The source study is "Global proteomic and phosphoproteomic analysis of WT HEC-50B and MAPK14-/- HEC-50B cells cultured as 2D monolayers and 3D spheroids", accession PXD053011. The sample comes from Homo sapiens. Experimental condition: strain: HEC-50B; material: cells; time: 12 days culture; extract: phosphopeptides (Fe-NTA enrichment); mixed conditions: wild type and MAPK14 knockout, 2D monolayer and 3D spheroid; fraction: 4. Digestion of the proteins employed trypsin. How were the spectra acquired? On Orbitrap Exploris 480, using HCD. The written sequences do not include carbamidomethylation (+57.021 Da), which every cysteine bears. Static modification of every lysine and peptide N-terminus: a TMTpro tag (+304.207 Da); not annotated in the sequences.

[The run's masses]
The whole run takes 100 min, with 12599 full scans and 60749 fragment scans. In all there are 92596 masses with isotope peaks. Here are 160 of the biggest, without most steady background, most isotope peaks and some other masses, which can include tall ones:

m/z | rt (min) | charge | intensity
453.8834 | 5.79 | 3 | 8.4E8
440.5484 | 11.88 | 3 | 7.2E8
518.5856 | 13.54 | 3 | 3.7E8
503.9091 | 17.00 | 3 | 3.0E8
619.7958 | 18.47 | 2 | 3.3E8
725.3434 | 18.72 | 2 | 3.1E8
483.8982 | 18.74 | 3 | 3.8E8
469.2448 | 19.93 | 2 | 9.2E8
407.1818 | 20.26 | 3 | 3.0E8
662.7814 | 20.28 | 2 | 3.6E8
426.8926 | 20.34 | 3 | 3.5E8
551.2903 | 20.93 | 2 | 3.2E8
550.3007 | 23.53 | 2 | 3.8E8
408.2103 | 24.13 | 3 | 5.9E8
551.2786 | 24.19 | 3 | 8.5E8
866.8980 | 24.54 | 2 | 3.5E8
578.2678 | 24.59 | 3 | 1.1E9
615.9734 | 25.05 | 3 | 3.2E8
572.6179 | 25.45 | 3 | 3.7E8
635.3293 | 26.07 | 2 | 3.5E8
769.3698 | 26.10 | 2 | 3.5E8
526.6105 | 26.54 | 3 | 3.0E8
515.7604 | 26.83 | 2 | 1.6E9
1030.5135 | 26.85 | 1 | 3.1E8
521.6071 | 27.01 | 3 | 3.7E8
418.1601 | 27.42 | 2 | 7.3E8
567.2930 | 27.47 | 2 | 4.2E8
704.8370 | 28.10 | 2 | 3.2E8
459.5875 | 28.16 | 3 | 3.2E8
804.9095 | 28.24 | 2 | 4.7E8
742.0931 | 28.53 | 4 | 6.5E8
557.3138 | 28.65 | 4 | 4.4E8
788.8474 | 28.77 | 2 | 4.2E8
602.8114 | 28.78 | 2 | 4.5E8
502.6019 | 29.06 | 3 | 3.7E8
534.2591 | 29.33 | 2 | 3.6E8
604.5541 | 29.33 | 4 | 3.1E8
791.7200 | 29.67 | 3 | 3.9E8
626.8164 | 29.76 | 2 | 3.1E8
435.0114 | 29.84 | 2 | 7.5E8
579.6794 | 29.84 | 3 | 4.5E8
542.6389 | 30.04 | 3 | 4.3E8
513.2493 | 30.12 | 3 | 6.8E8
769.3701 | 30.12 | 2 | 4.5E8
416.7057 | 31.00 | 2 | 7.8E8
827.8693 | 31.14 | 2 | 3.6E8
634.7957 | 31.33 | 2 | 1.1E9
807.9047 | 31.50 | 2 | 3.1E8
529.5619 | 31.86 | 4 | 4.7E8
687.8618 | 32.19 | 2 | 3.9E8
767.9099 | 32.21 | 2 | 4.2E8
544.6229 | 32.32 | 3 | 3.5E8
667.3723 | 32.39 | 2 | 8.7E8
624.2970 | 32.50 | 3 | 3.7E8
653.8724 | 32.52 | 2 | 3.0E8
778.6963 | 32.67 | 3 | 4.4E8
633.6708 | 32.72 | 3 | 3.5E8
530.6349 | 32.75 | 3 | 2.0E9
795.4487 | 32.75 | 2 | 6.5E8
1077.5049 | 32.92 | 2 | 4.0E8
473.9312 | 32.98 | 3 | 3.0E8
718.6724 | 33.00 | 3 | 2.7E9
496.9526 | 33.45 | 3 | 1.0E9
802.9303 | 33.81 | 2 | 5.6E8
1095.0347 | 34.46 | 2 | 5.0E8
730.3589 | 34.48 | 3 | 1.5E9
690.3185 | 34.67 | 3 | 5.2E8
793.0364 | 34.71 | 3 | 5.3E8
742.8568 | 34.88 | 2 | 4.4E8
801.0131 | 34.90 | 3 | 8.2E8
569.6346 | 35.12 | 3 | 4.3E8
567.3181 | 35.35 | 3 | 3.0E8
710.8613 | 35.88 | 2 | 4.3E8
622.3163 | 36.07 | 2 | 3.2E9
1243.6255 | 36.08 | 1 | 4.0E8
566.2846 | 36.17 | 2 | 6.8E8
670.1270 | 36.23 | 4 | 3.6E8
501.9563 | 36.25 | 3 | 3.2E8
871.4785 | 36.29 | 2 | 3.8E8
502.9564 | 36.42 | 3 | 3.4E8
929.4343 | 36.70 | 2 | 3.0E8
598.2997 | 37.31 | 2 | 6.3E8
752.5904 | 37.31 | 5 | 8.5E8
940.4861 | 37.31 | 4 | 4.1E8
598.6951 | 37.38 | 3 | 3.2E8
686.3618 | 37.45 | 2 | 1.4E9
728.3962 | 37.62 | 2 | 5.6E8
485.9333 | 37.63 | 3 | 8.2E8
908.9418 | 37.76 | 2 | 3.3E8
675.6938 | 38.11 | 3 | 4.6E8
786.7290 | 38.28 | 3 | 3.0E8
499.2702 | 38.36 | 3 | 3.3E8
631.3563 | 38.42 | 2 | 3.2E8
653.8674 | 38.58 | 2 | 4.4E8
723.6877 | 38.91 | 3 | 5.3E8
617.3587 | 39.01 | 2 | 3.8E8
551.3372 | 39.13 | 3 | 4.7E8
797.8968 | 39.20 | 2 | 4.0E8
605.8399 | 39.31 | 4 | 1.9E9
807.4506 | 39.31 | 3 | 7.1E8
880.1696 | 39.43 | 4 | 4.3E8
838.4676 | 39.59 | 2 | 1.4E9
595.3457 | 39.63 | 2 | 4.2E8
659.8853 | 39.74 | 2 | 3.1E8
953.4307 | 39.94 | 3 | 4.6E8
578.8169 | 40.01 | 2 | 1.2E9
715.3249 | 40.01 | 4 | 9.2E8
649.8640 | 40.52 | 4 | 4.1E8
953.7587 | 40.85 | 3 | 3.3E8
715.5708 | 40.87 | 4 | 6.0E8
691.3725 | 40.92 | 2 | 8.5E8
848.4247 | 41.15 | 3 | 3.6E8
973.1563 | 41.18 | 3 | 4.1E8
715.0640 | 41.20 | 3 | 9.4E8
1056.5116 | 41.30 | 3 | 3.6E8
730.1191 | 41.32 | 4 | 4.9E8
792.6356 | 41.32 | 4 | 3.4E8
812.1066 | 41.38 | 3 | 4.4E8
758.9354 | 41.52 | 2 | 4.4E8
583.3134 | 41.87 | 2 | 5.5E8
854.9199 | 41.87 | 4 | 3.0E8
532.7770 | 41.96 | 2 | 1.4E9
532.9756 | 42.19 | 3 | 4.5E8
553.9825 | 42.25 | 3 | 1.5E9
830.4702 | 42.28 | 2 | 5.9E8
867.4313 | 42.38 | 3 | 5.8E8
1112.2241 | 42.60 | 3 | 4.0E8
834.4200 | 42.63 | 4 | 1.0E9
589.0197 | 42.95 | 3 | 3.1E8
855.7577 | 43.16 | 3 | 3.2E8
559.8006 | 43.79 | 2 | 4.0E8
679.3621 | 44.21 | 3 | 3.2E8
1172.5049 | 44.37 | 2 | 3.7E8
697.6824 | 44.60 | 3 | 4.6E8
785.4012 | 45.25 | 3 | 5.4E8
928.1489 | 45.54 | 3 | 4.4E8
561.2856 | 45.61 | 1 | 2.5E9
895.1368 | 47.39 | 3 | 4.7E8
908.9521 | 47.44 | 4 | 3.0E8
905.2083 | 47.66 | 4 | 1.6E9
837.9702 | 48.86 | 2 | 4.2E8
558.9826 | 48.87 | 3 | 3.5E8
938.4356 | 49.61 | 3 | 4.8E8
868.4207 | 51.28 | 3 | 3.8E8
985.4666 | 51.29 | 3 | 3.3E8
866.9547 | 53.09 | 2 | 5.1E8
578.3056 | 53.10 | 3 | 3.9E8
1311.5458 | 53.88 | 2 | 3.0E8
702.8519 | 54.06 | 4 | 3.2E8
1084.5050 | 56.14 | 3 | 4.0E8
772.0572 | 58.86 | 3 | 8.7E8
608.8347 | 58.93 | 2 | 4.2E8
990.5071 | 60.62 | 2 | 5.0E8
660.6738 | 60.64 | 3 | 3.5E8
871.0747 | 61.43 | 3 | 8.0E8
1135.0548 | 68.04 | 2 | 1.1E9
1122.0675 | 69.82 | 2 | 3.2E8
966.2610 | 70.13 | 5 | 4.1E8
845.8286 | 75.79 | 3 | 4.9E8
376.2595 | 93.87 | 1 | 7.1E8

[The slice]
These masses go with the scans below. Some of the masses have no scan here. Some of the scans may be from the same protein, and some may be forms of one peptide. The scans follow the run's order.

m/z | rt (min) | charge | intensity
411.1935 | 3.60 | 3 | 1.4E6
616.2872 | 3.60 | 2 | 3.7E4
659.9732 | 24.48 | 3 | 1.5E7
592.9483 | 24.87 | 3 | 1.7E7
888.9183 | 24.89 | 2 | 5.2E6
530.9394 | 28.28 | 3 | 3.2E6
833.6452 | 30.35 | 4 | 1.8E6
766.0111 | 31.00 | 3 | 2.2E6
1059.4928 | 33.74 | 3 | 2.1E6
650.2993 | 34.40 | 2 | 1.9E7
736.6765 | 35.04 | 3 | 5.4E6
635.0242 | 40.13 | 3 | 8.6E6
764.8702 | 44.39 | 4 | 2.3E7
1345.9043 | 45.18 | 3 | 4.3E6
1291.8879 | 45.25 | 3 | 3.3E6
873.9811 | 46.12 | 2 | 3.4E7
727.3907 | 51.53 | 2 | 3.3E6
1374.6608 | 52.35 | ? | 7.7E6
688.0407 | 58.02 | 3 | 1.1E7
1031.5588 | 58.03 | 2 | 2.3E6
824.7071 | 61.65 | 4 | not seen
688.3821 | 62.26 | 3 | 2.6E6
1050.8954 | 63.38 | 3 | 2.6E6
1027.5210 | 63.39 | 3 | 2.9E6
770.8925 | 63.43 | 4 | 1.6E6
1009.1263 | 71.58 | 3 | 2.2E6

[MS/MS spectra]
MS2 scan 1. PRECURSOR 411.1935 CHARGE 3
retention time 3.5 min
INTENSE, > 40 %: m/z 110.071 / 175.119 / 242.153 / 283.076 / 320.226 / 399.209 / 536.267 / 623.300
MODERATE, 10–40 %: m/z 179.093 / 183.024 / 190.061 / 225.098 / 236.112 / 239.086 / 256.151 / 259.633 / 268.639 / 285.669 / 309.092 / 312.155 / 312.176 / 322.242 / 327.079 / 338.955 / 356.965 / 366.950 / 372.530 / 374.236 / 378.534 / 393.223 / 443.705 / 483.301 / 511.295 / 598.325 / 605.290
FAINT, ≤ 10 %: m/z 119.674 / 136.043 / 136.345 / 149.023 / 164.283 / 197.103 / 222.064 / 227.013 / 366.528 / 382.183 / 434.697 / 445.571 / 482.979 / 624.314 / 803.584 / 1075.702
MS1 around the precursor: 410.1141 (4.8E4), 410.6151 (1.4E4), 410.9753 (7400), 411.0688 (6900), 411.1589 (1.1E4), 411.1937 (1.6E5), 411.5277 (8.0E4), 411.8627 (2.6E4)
Peak assignments: 110.071: H immonium | 175.119: y1 | 197.103: internal HS-28 | 225.098: internal HS | 256.151: b2-98(2+) | 259.633: y4-18(2+) | 268.639: y4(2+) | 312.155: y5(2+) | 312.176: y2 | 378.534: parent-98(3+) | 382.183: y3-17 | 399.209: y3 | 511.295: b2-98 | 536.267: y4 | 598.325: b3-98 | 605.290: y5-18 | 623.300: y5
Best match: S(ph)HSHSHR
Estimated confidence: very high
Not ruled out: none in contention

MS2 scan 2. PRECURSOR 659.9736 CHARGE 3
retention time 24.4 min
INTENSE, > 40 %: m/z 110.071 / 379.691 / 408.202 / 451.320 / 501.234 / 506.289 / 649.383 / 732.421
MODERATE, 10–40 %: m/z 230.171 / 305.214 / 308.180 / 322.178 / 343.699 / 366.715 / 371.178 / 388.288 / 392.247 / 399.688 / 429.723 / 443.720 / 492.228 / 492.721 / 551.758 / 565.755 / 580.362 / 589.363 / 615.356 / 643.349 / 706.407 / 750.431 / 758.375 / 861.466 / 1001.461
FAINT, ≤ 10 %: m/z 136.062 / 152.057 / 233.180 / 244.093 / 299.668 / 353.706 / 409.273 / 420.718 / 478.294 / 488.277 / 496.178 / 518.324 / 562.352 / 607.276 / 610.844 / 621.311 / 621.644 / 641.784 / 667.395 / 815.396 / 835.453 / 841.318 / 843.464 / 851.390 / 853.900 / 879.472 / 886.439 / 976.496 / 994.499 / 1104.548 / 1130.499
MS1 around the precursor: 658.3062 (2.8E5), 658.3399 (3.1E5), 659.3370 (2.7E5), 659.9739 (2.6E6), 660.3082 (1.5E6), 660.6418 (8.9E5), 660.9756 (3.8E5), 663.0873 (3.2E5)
Peak assignments: 110.071: H immonium | 244.093: internal DGA | 305.214: whole tag | 322.178: b3(2+) | 371.178: b4-17(2+) | 379.691: b4(2+) | 392.247: b1 | 399.688: b5-17(2+) | 408.202: b5(2+) | 443.720: b6(2+) | 451.320: y1 | 478.294: a2 | 488.277: b2-18 | 492.228: b7-18(2+) | 492.721: b7-17(2+) | 501.234: b7(2+) | 506.289: b2 | 562.352: y2-18 | 565.755: b8(2+) | 580.362: y2 | 607.276: b9-98(2+) | 615.356: a3 | 643.349: b3 | 649.383: y3-18 | 667.395: y3 | 750.431: y4-98 | 758.375: b4 | 815.396: b5 | 879.472: y5-98 | 886.439: b6 | 994.499: y6-98 | 1001.461: b7 | 1130.499: b8
Best match: SNHDGADET(ph)SEK
Estimated confidence: moderate
Not ruled out: SNHDGADETS(ph)EK [very low]

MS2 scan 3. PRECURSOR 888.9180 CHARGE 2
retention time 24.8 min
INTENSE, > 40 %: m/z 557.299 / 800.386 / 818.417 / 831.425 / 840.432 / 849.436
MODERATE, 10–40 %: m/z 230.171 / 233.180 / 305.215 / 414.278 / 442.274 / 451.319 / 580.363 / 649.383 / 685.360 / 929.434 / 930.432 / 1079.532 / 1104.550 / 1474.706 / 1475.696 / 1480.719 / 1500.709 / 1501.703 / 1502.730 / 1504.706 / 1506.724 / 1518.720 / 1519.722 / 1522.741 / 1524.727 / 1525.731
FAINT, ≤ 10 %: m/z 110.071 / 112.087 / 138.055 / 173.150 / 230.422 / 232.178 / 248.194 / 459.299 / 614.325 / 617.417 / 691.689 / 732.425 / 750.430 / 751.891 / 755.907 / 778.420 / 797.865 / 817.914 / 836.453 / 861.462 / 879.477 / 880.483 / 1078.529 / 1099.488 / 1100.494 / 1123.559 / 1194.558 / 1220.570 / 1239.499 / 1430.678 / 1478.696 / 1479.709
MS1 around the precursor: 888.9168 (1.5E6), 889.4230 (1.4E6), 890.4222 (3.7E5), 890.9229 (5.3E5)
Peak assignments: 110.071: H immonium | 305.215: whole tag | 414.278: a1 | 442.274: b1 | 451.319: y1 | 557.299: b2 | 580.363: y2 | 614.325: b3 | 649.383: y3-98 | 685.360: b4 | 750.430: y4-98 | 800.386: b5 | 879.477: y5-98 | 929.434: b6 | 930.432: b6+i | 1099.488: b8-98 | 1100.494: b8-98+i
Best match: HDGADETS(ph)EK
Estimated confidence: very high
Not ruled out: none in contention

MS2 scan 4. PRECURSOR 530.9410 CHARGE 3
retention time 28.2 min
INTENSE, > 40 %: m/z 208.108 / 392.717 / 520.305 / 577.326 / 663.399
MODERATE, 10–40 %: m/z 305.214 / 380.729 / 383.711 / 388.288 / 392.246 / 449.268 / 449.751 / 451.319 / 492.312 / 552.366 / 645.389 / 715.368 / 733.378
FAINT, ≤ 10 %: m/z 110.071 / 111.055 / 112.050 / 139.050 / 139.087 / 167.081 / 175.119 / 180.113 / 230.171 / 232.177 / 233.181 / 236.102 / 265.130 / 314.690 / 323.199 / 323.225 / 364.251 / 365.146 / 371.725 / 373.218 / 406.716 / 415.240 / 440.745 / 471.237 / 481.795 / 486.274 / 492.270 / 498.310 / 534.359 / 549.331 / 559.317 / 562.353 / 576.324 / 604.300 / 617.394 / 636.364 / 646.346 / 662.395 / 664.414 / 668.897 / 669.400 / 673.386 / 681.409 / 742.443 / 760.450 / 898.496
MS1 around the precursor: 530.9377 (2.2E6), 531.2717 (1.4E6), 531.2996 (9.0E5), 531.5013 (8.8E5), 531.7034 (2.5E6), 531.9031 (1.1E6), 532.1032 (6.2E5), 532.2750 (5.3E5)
Peak assignments: no assignments
Best match: unassigned

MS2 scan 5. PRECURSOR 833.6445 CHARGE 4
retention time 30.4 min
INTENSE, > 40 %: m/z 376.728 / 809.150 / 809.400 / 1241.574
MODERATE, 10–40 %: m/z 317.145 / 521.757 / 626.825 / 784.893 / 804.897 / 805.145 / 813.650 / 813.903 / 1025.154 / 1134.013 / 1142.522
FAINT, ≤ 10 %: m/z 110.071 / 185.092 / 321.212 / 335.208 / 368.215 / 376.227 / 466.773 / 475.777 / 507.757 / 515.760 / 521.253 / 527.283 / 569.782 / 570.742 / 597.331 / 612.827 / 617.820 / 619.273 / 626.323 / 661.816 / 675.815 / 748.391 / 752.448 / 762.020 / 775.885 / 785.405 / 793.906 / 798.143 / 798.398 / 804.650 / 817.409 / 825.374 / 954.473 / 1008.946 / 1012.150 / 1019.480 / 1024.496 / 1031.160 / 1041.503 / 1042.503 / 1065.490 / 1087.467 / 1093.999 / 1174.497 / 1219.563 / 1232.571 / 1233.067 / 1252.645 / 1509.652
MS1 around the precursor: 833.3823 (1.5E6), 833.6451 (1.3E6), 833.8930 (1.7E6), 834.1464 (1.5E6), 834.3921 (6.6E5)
Peak assignments: 110.071: H immonium | 335.208: b3(2+) | 376.728: b4-98(2+) | 475.777: b6-98(2+) | 515.760: b6-18(2+) | 752.448: b4-98 | 762.020: y28(3+) | 809.150: parent-98(4+) | 809.400: parent-98(4+)+i | 1008.946: y25(2+) | 1065.490: y26(2+) | 1087.467: y17 | 1093.999: y27(2+) | 1134.013: y28-17(2+) | 1142.522: y28(2+) | 1174.497: y18 | 1232.571: y30-18(2+) | 1233.067: y30-17(2+) | 1241.574: y30(2+) | 1509.652: y21
Best match: RAHT(ph)PTPGIYMGRPTHSGGGGGGGGGGGGGGGGR
Estimated confidence: moderate
Not ruled out: RAHTPT(ph)PGIYMGRPTHSGGGGGGGGGGGGGGGGR [very low]

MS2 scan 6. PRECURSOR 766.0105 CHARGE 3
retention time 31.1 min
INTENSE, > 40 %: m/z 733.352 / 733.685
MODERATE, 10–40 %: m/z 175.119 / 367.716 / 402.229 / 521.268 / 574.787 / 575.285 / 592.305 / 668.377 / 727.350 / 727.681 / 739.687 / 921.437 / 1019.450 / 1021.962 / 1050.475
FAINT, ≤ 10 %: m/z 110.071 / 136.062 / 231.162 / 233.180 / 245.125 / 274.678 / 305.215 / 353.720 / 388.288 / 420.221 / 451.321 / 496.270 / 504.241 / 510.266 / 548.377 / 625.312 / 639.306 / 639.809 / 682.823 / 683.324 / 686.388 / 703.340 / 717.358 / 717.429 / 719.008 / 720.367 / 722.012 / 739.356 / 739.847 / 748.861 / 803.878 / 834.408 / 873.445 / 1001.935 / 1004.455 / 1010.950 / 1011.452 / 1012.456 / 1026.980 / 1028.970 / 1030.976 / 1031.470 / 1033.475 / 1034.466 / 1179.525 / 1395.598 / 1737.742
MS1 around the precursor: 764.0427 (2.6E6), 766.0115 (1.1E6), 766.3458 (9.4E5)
Peak assignments: 175.119: y1 | 231.162: b1(2+) | 245.125: y2-17 | 274.678: b2(2+) | 305.215: whole tag | 367.716: b3(2+) | 402.229: b4-98(2+) | 420.221: y4 | 504.241: y5-17 | 510.266: b6-98(2+) | 521.268: y5 | 574.787: b7-98(2+) | 575.285: b7-98(2+)+i | 592.305: y6 | 639.306: b8-98(2+) | 682.823: b9-98(2+) | 683.324: b9-98(2+)+i | 703.340: y7-17 | 720.367: y7 | 733.352: parent-98(3+) | 733.685: parent-98(3+)+i | 739.847: b10-98(2+) | 803.878: b11-98(2+) | 834.408: y8 | 921.437: y9 | 1050.475: y10 | 1179.525: y11 | 1395.598: y13 | 1737.742: y16-98
Best match: RSWS(ph)SEEESNQATGTSR
Estimated confidence: very high
Not ruled out: none in contention

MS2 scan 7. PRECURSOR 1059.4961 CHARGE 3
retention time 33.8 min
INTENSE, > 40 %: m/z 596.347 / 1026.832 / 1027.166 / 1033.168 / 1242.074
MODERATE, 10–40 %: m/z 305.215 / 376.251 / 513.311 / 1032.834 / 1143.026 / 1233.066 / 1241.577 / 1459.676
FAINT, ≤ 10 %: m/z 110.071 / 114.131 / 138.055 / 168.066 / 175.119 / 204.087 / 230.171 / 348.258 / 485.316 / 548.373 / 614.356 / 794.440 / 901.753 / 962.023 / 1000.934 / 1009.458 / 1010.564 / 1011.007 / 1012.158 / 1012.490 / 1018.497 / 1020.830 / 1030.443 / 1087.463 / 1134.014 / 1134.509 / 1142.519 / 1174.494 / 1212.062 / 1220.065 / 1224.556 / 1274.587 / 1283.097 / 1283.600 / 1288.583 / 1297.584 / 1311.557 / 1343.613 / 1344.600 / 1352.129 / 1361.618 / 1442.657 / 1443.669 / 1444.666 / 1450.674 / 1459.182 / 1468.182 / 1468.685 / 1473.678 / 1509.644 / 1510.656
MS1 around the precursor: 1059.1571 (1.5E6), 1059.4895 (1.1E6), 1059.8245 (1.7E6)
Peak assignments: 110.071: H immonium | 175.119: y1 | 305.215: whole tag | 348.258: a1 | 376.251: b1 | 485.316: a2 | 513.311: b2 | 596.347: b3-18 | 614.356: b3 | 794.440: b5-98 | 1030.443: y16 | 1087.463: y17 | 1134.014: y28-17(2+) | 1134.509: y28-17(2+)+i | 1142.519: y28(2+) | 1143.026: y28(2+)+i | 1174.494: y18 | 1283.097: y31-98(2+) | 1283.600: y31-98(2+)+i | 1311.557: y19 | 1509.644: y21 | 1510.656: y21+i
Best match: AHTPT(ph)PGIYMGRPTHSGGGGGGGGGGGGGGGGR at M+1
Estimated confidence: low
Not ruled out: AHT(ph)PTPGIYMGRPTHSGGGGGGGGGGGGGGGGR at M+1 [very low]

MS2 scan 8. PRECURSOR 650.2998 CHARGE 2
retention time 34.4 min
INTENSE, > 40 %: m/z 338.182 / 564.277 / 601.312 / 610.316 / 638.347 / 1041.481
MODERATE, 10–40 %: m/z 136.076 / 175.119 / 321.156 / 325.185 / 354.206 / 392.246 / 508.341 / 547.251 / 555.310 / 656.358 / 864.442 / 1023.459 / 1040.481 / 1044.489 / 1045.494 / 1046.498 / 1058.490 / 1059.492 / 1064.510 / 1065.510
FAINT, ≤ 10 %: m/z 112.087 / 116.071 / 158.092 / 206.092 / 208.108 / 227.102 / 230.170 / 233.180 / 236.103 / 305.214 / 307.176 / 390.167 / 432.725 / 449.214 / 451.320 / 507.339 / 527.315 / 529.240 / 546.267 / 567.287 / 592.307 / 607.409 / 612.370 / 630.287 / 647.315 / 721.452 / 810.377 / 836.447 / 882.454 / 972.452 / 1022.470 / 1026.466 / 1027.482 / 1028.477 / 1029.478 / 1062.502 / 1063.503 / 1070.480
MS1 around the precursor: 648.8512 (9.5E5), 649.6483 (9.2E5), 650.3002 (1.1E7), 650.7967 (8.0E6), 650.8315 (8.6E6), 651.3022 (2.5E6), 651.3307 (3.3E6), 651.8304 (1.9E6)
Peak assignments: 112.087: R-17 immonium | 136.076: Y immonium | 158.092: y1-17 | 175.119: y1 | 227.102: internal PE | 305.214: whole tag | 321.156: y2-17 | 338.182: y2 | 390.167: internal PEY | 392.246: b1 | 449.214: y3-18 | 527.315: a2 | 546.267: y4-18 | 547.251: y4-17 | 555.310: b2 | 564.277: y4 | 601.312: parent-98(2+) | 638.347: b3-98 | 647.315: y5-98 | 810.377: y6-98 | 864.442: b5-98
Best match: SYT(ph)PEYR
Estimated confidence: very high
Not ruled out: none in contention

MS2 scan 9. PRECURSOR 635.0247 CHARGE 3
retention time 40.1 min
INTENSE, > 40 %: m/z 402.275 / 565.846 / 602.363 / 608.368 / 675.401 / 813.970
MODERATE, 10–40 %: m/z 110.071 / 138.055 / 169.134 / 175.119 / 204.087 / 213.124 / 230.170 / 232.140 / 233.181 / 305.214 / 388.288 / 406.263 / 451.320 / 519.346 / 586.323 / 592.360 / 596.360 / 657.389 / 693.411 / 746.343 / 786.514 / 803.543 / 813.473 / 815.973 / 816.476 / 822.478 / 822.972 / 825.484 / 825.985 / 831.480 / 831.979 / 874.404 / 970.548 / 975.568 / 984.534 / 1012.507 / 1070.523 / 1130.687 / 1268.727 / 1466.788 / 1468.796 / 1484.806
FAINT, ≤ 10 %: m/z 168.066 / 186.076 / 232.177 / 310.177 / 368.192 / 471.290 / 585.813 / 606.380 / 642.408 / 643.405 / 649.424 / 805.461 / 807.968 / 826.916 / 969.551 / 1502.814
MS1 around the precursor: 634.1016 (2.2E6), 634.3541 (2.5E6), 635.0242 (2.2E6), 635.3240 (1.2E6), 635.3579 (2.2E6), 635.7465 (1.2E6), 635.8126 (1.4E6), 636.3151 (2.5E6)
Peak assignments: 175.119: y1 | 305.214: whole tag | 402.275: y4(2+) | 406.263: b1 | 519.346: b2 | 565.846: y7(2+) | 602.363: parent-98(3+) | 606.380: b3 | 675.401: b4-98 | 786.514: y4-17 | 803.543: y4 | 1130.687: y7
Best match: TLSS(ph)PTEPVKR
Estimated confidence: very high
Not ruled out: none in contention

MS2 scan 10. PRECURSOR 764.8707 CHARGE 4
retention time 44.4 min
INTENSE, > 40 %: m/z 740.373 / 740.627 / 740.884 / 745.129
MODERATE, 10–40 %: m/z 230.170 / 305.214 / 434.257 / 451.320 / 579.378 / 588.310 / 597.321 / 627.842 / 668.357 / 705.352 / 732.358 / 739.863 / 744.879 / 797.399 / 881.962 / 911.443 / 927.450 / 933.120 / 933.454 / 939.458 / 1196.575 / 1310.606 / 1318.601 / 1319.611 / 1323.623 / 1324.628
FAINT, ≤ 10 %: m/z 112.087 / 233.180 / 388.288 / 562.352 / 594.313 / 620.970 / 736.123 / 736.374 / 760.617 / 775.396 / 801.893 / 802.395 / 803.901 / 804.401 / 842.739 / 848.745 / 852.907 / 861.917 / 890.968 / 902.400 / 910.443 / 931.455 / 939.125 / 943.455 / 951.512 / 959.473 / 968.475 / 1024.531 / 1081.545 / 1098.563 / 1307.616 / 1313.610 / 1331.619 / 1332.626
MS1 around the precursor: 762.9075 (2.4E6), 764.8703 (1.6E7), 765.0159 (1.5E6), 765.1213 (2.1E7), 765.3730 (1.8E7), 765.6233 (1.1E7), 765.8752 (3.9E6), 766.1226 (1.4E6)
Peak assignments: 112.087: R-17 immonium | 305.214: whole tag | 434.257: b1 | 451.320: y1 | 562.352: y2-17 | 579.378: y2 | 597.321: b2 | 620.970: y12(3+) | 627.842: y7(2+) | 668.357: b3 | 705.352: b10(2+) | 739.863: b11-98(2+) | 740.373: parent-98(4+) | 740.627: parent-98(4+)+i | 740.884: y9(2+) | 760.617: parent-17(4+) | 775.396: y10-98(2+) | 797.399: b4 | 852.907: b13-98(2+) | 881.962: y12-98(2+) | 911.443: b5 | 951.512: y5 | 1024.531: b6 | 1081.545: b7 | 1196.575: b8
Best match: EYAENIGDGRS(ph)PEFRENEQK
Estimated confidence: very high
Not ruled out: none in contention

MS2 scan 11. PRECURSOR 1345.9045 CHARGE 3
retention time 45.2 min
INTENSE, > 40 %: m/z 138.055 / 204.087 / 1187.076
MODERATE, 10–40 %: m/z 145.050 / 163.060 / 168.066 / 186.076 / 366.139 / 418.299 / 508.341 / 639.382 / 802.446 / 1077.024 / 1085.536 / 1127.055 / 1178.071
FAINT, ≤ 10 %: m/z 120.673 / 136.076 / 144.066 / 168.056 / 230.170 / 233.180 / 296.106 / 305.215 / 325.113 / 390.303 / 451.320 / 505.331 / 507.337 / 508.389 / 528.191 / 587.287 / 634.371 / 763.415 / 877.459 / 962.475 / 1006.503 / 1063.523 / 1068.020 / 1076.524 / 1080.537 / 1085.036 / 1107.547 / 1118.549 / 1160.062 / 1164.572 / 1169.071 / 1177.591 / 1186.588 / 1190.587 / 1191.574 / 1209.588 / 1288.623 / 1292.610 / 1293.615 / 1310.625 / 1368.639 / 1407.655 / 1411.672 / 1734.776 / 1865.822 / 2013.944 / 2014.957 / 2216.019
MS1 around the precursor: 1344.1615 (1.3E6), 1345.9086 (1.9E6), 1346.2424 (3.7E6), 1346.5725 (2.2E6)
Peak assignments: 136.076: Y immonium | 138.055: HexNAc fragment | 144.066: HexNAc fragment | 168.066: HexNAc-2H2O | 186.076: HexNAc-H2O | 204.087: HexNAc | 305.215: whole tag | 366.139: HexHexNAc | 390.303: a1 | 418.299: b1 | 451.320: y1 | 505.331: b2 | 508.341: y2 | 528.191: Hex2HexNAc | 634.371: b3 | 639.382: y3 | 763.415: b4 | 802.446: y4 | 877.459: b5 | 962.475: y5 | 1006.503: b6 | 1063.523: y6 | 1085.536: Y0(2+) | 1107.547: b7 | 1164.572: y7 | 1187.076: Y1(2+) | 1190.587: b8-18 | 1191.574: b8-17 | 1288.623: Y2(2+) | 1293.615: y8 | 1368.639: b9 | 1407.655: y9 | 1734.776: y12-18
Best match: ISEEN(HexNAc2Hex9)ETTCYMGK at M+1
Estimated confidence: high
Not ruled out: none in contention

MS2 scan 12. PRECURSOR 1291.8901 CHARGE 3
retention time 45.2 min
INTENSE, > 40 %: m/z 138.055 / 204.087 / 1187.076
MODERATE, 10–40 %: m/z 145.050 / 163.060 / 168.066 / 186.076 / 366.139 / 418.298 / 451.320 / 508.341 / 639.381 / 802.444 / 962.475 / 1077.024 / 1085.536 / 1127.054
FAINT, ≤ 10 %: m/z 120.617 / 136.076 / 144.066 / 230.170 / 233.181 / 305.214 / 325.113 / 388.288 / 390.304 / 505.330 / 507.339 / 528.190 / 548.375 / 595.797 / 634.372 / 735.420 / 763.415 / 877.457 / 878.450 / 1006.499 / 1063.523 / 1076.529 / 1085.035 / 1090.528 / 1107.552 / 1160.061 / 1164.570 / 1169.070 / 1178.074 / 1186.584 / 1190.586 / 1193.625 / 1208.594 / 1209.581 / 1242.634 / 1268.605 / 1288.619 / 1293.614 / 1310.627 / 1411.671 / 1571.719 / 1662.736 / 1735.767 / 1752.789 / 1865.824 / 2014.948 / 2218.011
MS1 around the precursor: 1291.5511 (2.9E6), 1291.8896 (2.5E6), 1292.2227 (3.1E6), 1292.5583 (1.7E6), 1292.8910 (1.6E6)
Peak assignments: 136.076: Y immonium | 138.055: HexNAc fragment | 144.066: HexNAc fragment | 168.066: HexNAc-2H2O | 186.076: HexNAc-H2O | 204.087: HexNAc | 305.214: whole tag | 366.139: HexHexNAc | 390.304: a1 | 418.298: b1 | 451.320: y1 | 505.330: b2 | 508.341: y2 | 528.190: Hex2HexNAc | 634.372: b3 | 639.381: y3 | 735.420: a4 | 763.415: b4 | 802.444: y4 | 877.457: b5 | 962.475: y5 | 1006.499: b6 | 1063.523: y6 | 1085.536: Y0(2+) | 1090.528: b7-17 | 1107.552: b7 | 1164.570: y7 | 1187.076: Y1(2+) | 1190.586: b8-18 | 1208.594: b8 | 1288.619: Y2(2+) | 1293.614: y8 | 1662.736: b11
Best match: ISEEN(HexNAc2Hex8)ETTCYMGK at M+1
Estimated confidence: high
Not ruled out: none in contention

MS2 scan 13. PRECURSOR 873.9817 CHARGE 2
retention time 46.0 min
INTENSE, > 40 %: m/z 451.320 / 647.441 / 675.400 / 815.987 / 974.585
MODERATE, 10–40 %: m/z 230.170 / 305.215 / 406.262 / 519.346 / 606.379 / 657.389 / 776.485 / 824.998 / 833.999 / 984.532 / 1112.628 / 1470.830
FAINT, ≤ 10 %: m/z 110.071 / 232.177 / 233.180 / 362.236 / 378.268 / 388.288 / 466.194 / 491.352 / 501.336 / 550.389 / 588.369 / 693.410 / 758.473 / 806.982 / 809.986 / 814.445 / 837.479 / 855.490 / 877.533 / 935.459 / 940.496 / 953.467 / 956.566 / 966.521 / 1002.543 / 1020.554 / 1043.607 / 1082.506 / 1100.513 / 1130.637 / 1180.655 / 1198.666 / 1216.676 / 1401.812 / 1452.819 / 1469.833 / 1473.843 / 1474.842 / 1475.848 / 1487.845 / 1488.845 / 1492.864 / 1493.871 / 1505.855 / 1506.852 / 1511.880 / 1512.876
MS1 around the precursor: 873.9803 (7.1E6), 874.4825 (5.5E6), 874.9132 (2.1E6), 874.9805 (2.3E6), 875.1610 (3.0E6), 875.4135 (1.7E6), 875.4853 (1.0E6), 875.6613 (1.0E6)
Relative to scan 9, the neutral mass is about 156.10 Da lighter. Shared peaks include that scan's b1, b2 and b3. Moved by the same mass: scan 9's y4 to 647.441 (y3 here), y7 to 974.585 (y6 here).
Peak assignments: 305.215: whole tag | 378.268: a1 | 406.262: b1 | 451.320: y1 | 491.352: a2 | 501.336: b2-18 | 519.346: b2 | 550.389: y2 | 588.369: b3-18 | 606.379: b3 | 647.441: y3 | 675.400: b4-98 | 758.473: y4-18 | 776.485: y4 | 824.998: parent-98(2+) | 877.533: y5 | 953.467: b6-18 | 956.566: y6-18 | 974.585: y6 | 1002.543: b7-98 | 1043.607: y7-98 | 1082.506: b7-18 | 1100.513: b7 | 1130.637: y8-98 | 1198.666: b9-98
Best match: TLSS(ph)PTEPVK
Estimated confidence: very high
Not ruled out: none in contention

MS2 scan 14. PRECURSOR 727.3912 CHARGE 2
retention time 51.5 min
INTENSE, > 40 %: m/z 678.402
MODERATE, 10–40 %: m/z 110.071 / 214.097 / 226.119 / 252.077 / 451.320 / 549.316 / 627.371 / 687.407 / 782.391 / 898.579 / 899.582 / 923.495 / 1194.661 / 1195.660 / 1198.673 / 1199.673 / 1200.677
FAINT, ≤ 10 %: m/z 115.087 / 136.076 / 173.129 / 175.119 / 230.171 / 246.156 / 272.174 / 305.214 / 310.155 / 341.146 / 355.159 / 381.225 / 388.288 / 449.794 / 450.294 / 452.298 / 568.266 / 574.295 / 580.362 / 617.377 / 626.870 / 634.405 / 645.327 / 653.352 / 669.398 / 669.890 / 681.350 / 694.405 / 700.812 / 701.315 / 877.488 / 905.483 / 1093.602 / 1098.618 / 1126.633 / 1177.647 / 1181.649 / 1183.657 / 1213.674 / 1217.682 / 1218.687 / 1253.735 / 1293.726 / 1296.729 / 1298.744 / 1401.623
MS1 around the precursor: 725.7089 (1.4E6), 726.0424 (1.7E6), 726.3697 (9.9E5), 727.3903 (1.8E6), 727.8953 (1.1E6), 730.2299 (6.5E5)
Peak assignments: no assignments
Best match: no reliable match

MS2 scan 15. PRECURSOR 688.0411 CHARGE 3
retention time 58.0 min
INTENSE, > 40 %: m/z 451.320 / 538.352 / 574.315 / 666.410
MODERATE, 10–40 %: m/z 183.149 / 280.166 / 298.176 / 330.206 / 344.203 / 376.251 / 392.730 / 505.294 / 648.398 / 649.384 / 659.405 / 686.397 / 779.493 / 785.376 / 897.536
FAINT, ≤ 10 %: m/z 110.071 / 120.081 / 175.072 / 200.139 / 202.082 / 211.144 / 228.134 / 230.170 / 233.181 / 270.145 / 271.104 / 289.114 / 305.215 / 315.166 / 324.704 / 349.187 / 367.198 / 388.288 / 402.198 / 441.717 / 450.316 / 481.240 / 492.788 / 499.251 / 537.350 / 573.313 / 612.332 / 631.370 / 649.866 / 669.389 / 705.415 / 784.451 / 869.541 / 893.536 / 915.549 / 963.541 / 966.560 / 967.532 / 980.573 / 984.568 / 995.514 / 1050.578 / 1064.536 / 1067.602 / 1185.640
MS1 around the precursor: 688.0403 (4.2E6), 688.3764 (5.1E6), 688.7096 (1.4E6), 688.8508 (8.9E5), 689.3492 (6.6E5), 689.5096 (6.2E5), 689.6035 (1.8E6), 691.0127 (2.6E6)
Peak assignments: 175.072: internal SS | 183.149: internal LP-28 | 200.139: internal NL-28 | 202.082: internal SN | 211.144: internal LP | 228.134: internal NL | 271.104: internal SSN-18 | 280.166: internal PLS-18 | 289.114: internal SSN | 298.176: internal PLS | 305.215: whole tag | 315.166: internal SNL | 324.704: y3-18(2+) | 376.251: b1 | 402.198: internal LSSN | 451.320: y1 | 499.251: internal PLSSN | 505.294: b2 | 538.352: y2 | 574.315: b3-98 | 612.332: internal PLSSNL | 648.398: y3-18 | 649.384: y3-17 | 666.410: y3 | 779.493: y4 | 784.451: b5-98 | 785.376: b4 | 893.536: y5 | 897.536: b6-98 | 963.541: y6-17 | 980.573: y6 | 984.568: b7-98 | 995.514: b6 | 1050.578: y7-17 | 1064.536: b7-18 | 1067.602: y7 | 1185.640: b9-98
Best match: AES(ph)LPLSSNLQSK
Estimated confidence: very high
Not ruled out: none in contention

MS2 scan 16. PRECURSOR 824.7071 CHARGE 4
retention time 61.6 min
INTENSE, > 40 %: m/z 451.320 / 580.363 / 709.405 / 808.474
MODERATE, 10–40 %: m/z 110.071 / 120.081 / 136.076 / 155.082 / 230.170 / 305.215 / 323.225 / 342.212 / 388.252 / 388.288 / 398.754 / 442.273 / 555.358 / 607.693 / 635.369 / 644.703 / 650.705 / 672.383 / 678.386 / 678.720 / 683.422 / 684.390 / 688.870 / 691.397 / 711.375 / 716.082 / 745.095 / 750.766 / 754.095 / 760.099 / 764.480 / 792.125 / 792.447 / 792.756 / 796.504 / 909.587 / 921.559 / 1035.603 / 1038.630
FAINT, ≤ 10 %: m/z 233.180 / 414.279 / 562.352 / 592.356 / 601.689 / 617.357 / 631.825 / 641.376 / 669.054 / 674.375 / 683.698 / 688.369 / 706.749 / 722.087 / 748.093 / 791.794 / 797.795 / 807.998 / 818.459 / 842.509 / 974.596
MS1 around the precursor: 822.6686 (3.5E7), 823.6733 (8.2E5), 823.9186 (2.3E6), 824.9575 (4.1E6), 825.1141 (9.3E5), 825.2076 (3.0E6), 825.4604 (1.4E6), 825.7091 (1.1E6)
Peak assignments: 110.071: H immonium | 305.215: whole tag | 398.754: b4(2+) | 414.279: a1 | 442.273: b1 | 451.320: y1 | 555.358: b2 | 562.352: y2-18 | 580.363: y2 | 691.397: internal KEE | 792.447: y4-18 | 796.504: b4 | 909.587: b5
Best match: HLLQLKEEEEETNRQETEK
Estimated confidence: moderate
Not ruled out: none in contention

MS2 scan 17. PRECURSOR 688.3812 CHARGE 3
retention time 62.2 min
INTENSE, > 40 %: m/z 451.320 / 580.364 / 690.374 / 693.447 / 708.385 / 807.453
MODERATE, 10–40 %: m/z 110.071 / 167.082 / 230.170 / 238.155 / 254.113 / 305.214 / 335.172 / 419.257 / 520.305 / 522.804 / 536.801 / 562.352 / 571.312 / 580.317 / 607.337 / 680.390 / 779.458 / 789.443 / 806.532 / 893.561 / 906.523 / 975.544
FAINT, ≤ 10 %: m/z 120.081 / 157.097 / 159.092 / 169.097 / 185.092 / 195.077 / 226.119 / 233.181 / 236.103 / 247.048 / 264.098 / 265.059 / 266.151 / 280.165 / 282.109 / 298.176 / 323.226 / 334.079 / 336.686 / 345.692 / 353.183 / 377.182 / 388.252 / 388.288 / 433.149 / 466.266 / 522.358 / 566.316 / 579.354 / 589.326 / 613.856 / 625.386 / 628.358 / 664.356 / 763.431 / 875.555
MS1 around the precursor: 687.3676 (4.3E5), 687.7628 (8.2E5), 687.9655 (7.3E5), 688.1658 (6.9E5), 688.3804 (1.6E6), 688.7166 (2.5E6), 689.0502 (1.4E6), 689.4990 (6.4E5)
Peak assignments: 157.097: internal PS-28 | 167.082: internal PS-18 | 185.092: internal PS | 247.048: internal S(ph)P-18 | 265.059: internal S(ph)P | 280.165: internal PSL-18 | 298.176: internal PSL | 305.214: whole tag | 419.257: b1 | 451.320: y1 | 520.305: b2 | 562.352: y2-18 | 580.364: y2 | 589.326: b3-18 | 607.337: b3 | 680.390: a4 | 690.374: b4-18 | 693.447: y3 | 708.385: b4 | 779.458: a5 | 789.443: b5-18 | 806.532: y4 | 807.453: b5 | 875.555: y5-18 | 893.561: y5 | 906.523: b6 | 975.544: b7-98
Best match: NTSTVVS(ph)PSLLEK
Estimated confidence: very high
Not ruled out: none in contention

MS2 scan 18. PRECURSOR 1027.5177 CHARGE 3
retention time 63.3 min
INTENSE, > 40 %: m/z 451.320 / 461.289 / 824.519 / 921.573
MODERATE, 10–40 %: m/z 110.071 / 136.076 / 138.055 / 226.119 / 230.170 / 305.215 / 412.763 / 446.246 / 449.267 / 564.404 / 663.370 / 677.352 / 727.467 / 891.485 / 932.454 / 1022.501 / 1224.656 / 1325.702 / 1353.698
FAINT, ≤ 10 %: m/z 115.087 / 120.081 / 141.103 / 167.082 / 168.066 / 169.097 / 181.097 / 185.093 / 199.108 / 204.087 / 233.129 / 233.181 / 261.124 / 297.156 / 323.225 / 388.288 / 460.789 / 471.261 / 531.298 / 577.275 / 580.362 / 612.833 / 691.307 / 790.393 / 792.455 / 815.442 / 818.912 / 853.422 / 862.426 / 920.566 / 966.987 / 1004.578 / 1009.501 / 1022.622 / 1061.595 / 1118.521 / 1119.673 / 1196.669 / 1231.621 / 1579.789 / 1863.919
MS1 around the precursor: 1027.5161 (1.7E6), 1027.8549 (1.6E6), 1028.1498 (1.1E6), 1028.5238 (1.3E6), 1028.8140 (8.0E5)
Peak assignments: 136.076: Y immonium | 181.097: internal PT-18 | 199.108: internal PT | 233.129: internal PY-28 | 261.124: internal PY | 305.215: whole tag | 412.763: y4(2+) | 446.246: b5(2+) | 451.320: y1 | 461.289: y5(2+) | 471.261: internal PPYL | 531.298: b7(2+) | 564.404: y2 | 612.833: b8(2+) | 663.370: b3 | 677.352: b9(2+) | 727.467: y3 | 790.393: b11(2+) | 815.442: y13-98(2+) | 818.912: b12(2+) | 824.519: y4 | 853.422: b13-18(2+) | 862.426: b13(2+) | 891.485: b5 | 921.573: y5 | 932.454: b15-98(2+) | 1004.578: b6 | 1022.622: y6 | 1061.595: b7 | 1119.673: y7 | 1224.656: b8 | 1325.702: a9 | 1353.698: b9 | 1579.789: b11 | 1863.919: b15-98
Best match: RSDLDLGYEPEGSAS(ph)PTPPYLK
Estimated confidence: high
Not ruled out: RSDLDLGYEPEGS(ph)ASPTPPYLK [very low]

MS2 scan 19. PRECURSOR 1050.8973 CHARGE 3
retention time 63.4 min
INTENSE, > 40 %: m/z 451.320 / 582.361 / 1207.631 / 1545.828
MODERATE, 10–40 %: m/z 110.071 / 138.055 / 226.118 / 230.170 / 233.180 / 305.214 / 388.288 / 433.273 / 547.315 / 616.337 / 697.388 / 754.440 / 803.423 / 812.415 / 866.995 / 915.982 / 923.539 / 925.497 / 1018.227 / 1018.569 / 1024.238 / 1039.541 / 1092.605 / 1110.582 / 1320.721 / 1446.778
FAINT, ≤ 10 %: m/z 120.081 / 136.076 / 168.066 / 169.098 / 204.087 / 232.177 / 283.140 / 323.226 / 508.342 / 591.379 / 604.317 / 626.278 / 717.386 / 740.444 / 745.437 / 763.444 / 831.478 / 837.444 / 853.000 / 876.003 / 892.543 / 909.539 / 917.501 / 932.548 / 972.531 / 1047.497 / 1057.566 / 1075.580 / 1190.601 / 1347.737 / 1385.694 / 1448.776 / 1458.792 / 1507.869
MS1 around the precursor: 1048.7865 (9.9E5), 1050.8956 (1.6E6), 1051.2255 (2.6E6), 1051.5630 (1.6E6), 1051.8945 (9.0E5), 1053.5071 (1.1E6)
Peak assignments: 169.098: internal PA | 226.118: internal PGA | 283.140: internal PAN | 305.214: whole tag | 433.273: b1 | 451.320: y1 | 547.315: b2 | 582.361: y2 | 591.379: internal TGK | 604.317: y8(2+) | 616.337: b3-98 | 626.278: internal PANLDD | 697.388: y3 | 717.386: b4-98 | 754.440: b9-98(2+) | 803.423: b9(2+) | 812.415: y4 | 831.478: b11-98(2+) | 866.995: b12-98(2+) | 915.982: b12(2+) | 917.501: b6-98 | 923.539: b13-98(2+) | 925.497: y5 | 972.531: b13(2+) | 1018.227: parent-98(3+) | 1018.569: parent-98(3+)+i | 1039.541: y6 | 1075.580: b8-98 | 1110.582: y7 | 1190.601: y8-17 | 1207.631: y8 | 1320.721: y9 | 1448.776: y11 | 1507.869: b9-98 | 1545.828: y12
Best match: QNS(ph)TSLTGKPGALPANLDDMK
Estimated confidence: moderate
Not ruled out: QNSTS(ph)LTGKPGALPANLDDMK [very low]; QNST(ph)SLTGKPGALPANLDDMK [very low]

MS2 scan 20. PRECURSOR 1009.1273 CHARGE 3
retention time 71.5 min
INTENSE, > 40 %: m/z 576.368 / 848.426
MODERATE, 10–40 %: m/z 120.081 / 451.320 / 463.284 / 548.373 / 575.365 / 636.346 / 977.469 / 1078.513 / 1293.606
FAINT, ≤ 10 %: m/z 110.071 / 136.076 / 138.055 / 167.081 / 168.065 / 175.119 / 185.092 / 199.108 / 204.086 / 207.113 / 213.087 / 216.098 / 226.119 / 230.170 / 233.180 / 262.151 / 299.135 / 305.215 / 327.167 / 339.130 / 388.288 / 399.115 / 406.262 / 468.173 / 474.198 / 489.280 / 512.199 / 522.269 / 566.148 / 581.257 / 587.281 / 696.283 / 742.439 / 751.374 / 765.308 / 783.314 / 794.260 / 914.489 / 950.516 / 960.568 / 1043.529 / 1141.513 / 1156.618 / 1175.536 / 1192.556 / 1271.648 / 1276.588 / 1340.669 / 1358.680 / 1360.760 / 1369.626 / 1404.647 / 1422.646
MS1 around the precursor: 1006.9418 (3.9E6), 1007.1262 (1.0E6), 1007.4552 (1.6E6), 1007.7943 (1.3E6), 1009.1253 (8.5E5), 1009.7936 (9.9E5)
Peak assignments: 120.081: F immonium | 175.119: y1 | 185.092: internal PD-28 | 213.087: internal PD | 216.098: internal TN | 262.151: y2 | 305.215: whole tag | 406.262: b1 | 463.284: b2 | 474.198: internal PDFN | 489.280: y4 | 548.373: a3 | 566.148: internal PS(ph)GDE | 576.368: b3 | 587.281: internal PDFNI | 636.346: y5 | 742.439: b5-98 | 751.374: y6 | 848.426: y7 | 914.489: b7-98 | 977.469: y8 | 1043.529: b8-98 | 1078.513: y9 | 1141.513: b8 | 1156.618: b9-98 | 1175.536: y10-17 | 1192.556: y10 | 1271.648: b10-98 | 1276.588: y11-17 | 1293.606: y11 | 1358.680: b11-98 | 1369.626: b10 | 1404.647: y12-18 | 1422.646: y12
Best match: TGIPS(ph)GDELDSFETNTEPDFNISR
Estimated confidence: very high
Not ruled out: none in contention

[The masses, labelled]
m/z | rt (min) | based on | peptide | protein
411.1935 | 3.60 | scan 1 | S(ph)HSHSHR | TRA2A
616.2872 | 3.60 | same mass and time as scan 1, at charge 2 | S(ph)HSHSHR | TRA2A
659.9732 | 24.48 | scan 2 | SNHDGADET(ph)SEK (site uncertain) | SET
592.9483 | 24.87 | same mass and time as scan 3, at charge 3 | HDGADETS(ph)EK | SET
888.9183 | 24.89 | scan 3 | HDGADETS(ph)EK | SET
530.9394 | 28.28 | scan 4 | unknown | -
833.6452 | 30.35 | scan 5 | RAHT(ph)PTPGIYMGRPTHSGGGGGGGGGGGGGGGGR (site uncertain) | TRA2A
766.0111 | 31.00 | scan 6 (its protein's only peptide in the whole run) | RSWS(ph)SEEESNQATGTSR | FBH1 (rests on one peptide)
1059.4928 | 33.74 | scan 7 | AHTPT(ph)PGIYMGRPTHSGGGGGGGGGGGGGGGGR at M+1 (site uncertain) | TRA2A
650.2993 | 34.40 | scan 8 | SYT(ph)PEYR | TRA2A
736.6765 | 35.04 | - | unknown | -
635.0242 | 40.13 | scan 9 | TLSS(ph)PTEPVKR | PSMB10
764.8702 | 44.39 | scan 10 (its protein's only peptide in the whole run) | EYAENIGDGRS(ph)PEFRENEQK | CTNNBL1 (rests on one peptide)
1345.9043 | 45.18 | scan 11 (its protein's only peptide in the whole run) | ISEEN(HexNAc2Hex9)ETTCYMGK at M+1 | CFH (rests on one peptide)
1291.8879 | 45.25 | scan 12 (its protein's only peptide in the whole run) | ISEEN(HexNAc2Hex8)ETTCYMGK at M+1 | CFH (rests on one peptide)
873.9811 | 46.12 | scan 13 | TLSS(ph)PTEPVK | PSMB10
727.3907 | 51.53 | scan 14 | unknown | -
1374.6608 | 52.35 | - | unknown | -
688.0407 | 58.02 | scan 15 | AES(ph)LPLSSNLQSK | ARHGEF28
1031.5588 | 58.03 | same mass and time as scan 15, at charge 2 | AES(ph)LPLSSNLQSK | ARHGEF28
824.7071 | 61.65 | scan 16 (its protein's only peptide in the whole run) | HLLQLKEEEEETNRQETEK (uncertain) | KIF20B, if the peptide is right (rests on one peptide)
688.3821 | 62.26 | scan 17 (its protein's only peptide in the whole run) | NTSTVVS(ph)PSLLEK | STXBP4 (rests on one peptide)
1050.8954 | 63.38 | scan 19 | QNS(ph)TSLTGKPGALPANLDDMK (site uncertain) | MRTFA
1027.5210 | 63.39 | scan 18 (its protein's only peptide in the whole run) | RSDLDLGYEPEGSAS(ph)PTPPYLK (site uncertain) | AXIN1 (rests on one peptide)
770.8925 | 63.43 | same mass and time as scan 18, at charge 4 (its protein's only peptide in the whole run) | RSDLDLGYEPEGSAS(ph)PTPPYLK (site uncertain) | AXIN1 (rests on one peptide)
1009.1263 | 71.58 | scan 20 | TGIPS(ph)GDELDSFETNTEPDFNISR | ARHGEF28

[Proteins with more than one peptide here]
- Scans 1, 5, 7 and 8: 4 peptides of Transformer-2 protein homolog alpha (TRA2A, Q13595). These scans cover residues 73-79, 86-92 and 199-232 of its 282 residues.
- Scans 2 and 3: 2 peptides of Isoform 2 of Protein SET (SET, Q01105-2). These scans cover residues 15-26 of its 277 residues.
- Scans 9 and 13: 2 peptides of Proteasome subunit beta type-10 (PSMB10, P40306). These scans cover residues 227-237 of its 273 residues.
- Scans 15 and 20: 2 peptides of Rho guanine nucleotide exchange factor 28 (ARHGEF28, Q8N1W1). These scans cover residues 509-545 of its 1705 residues.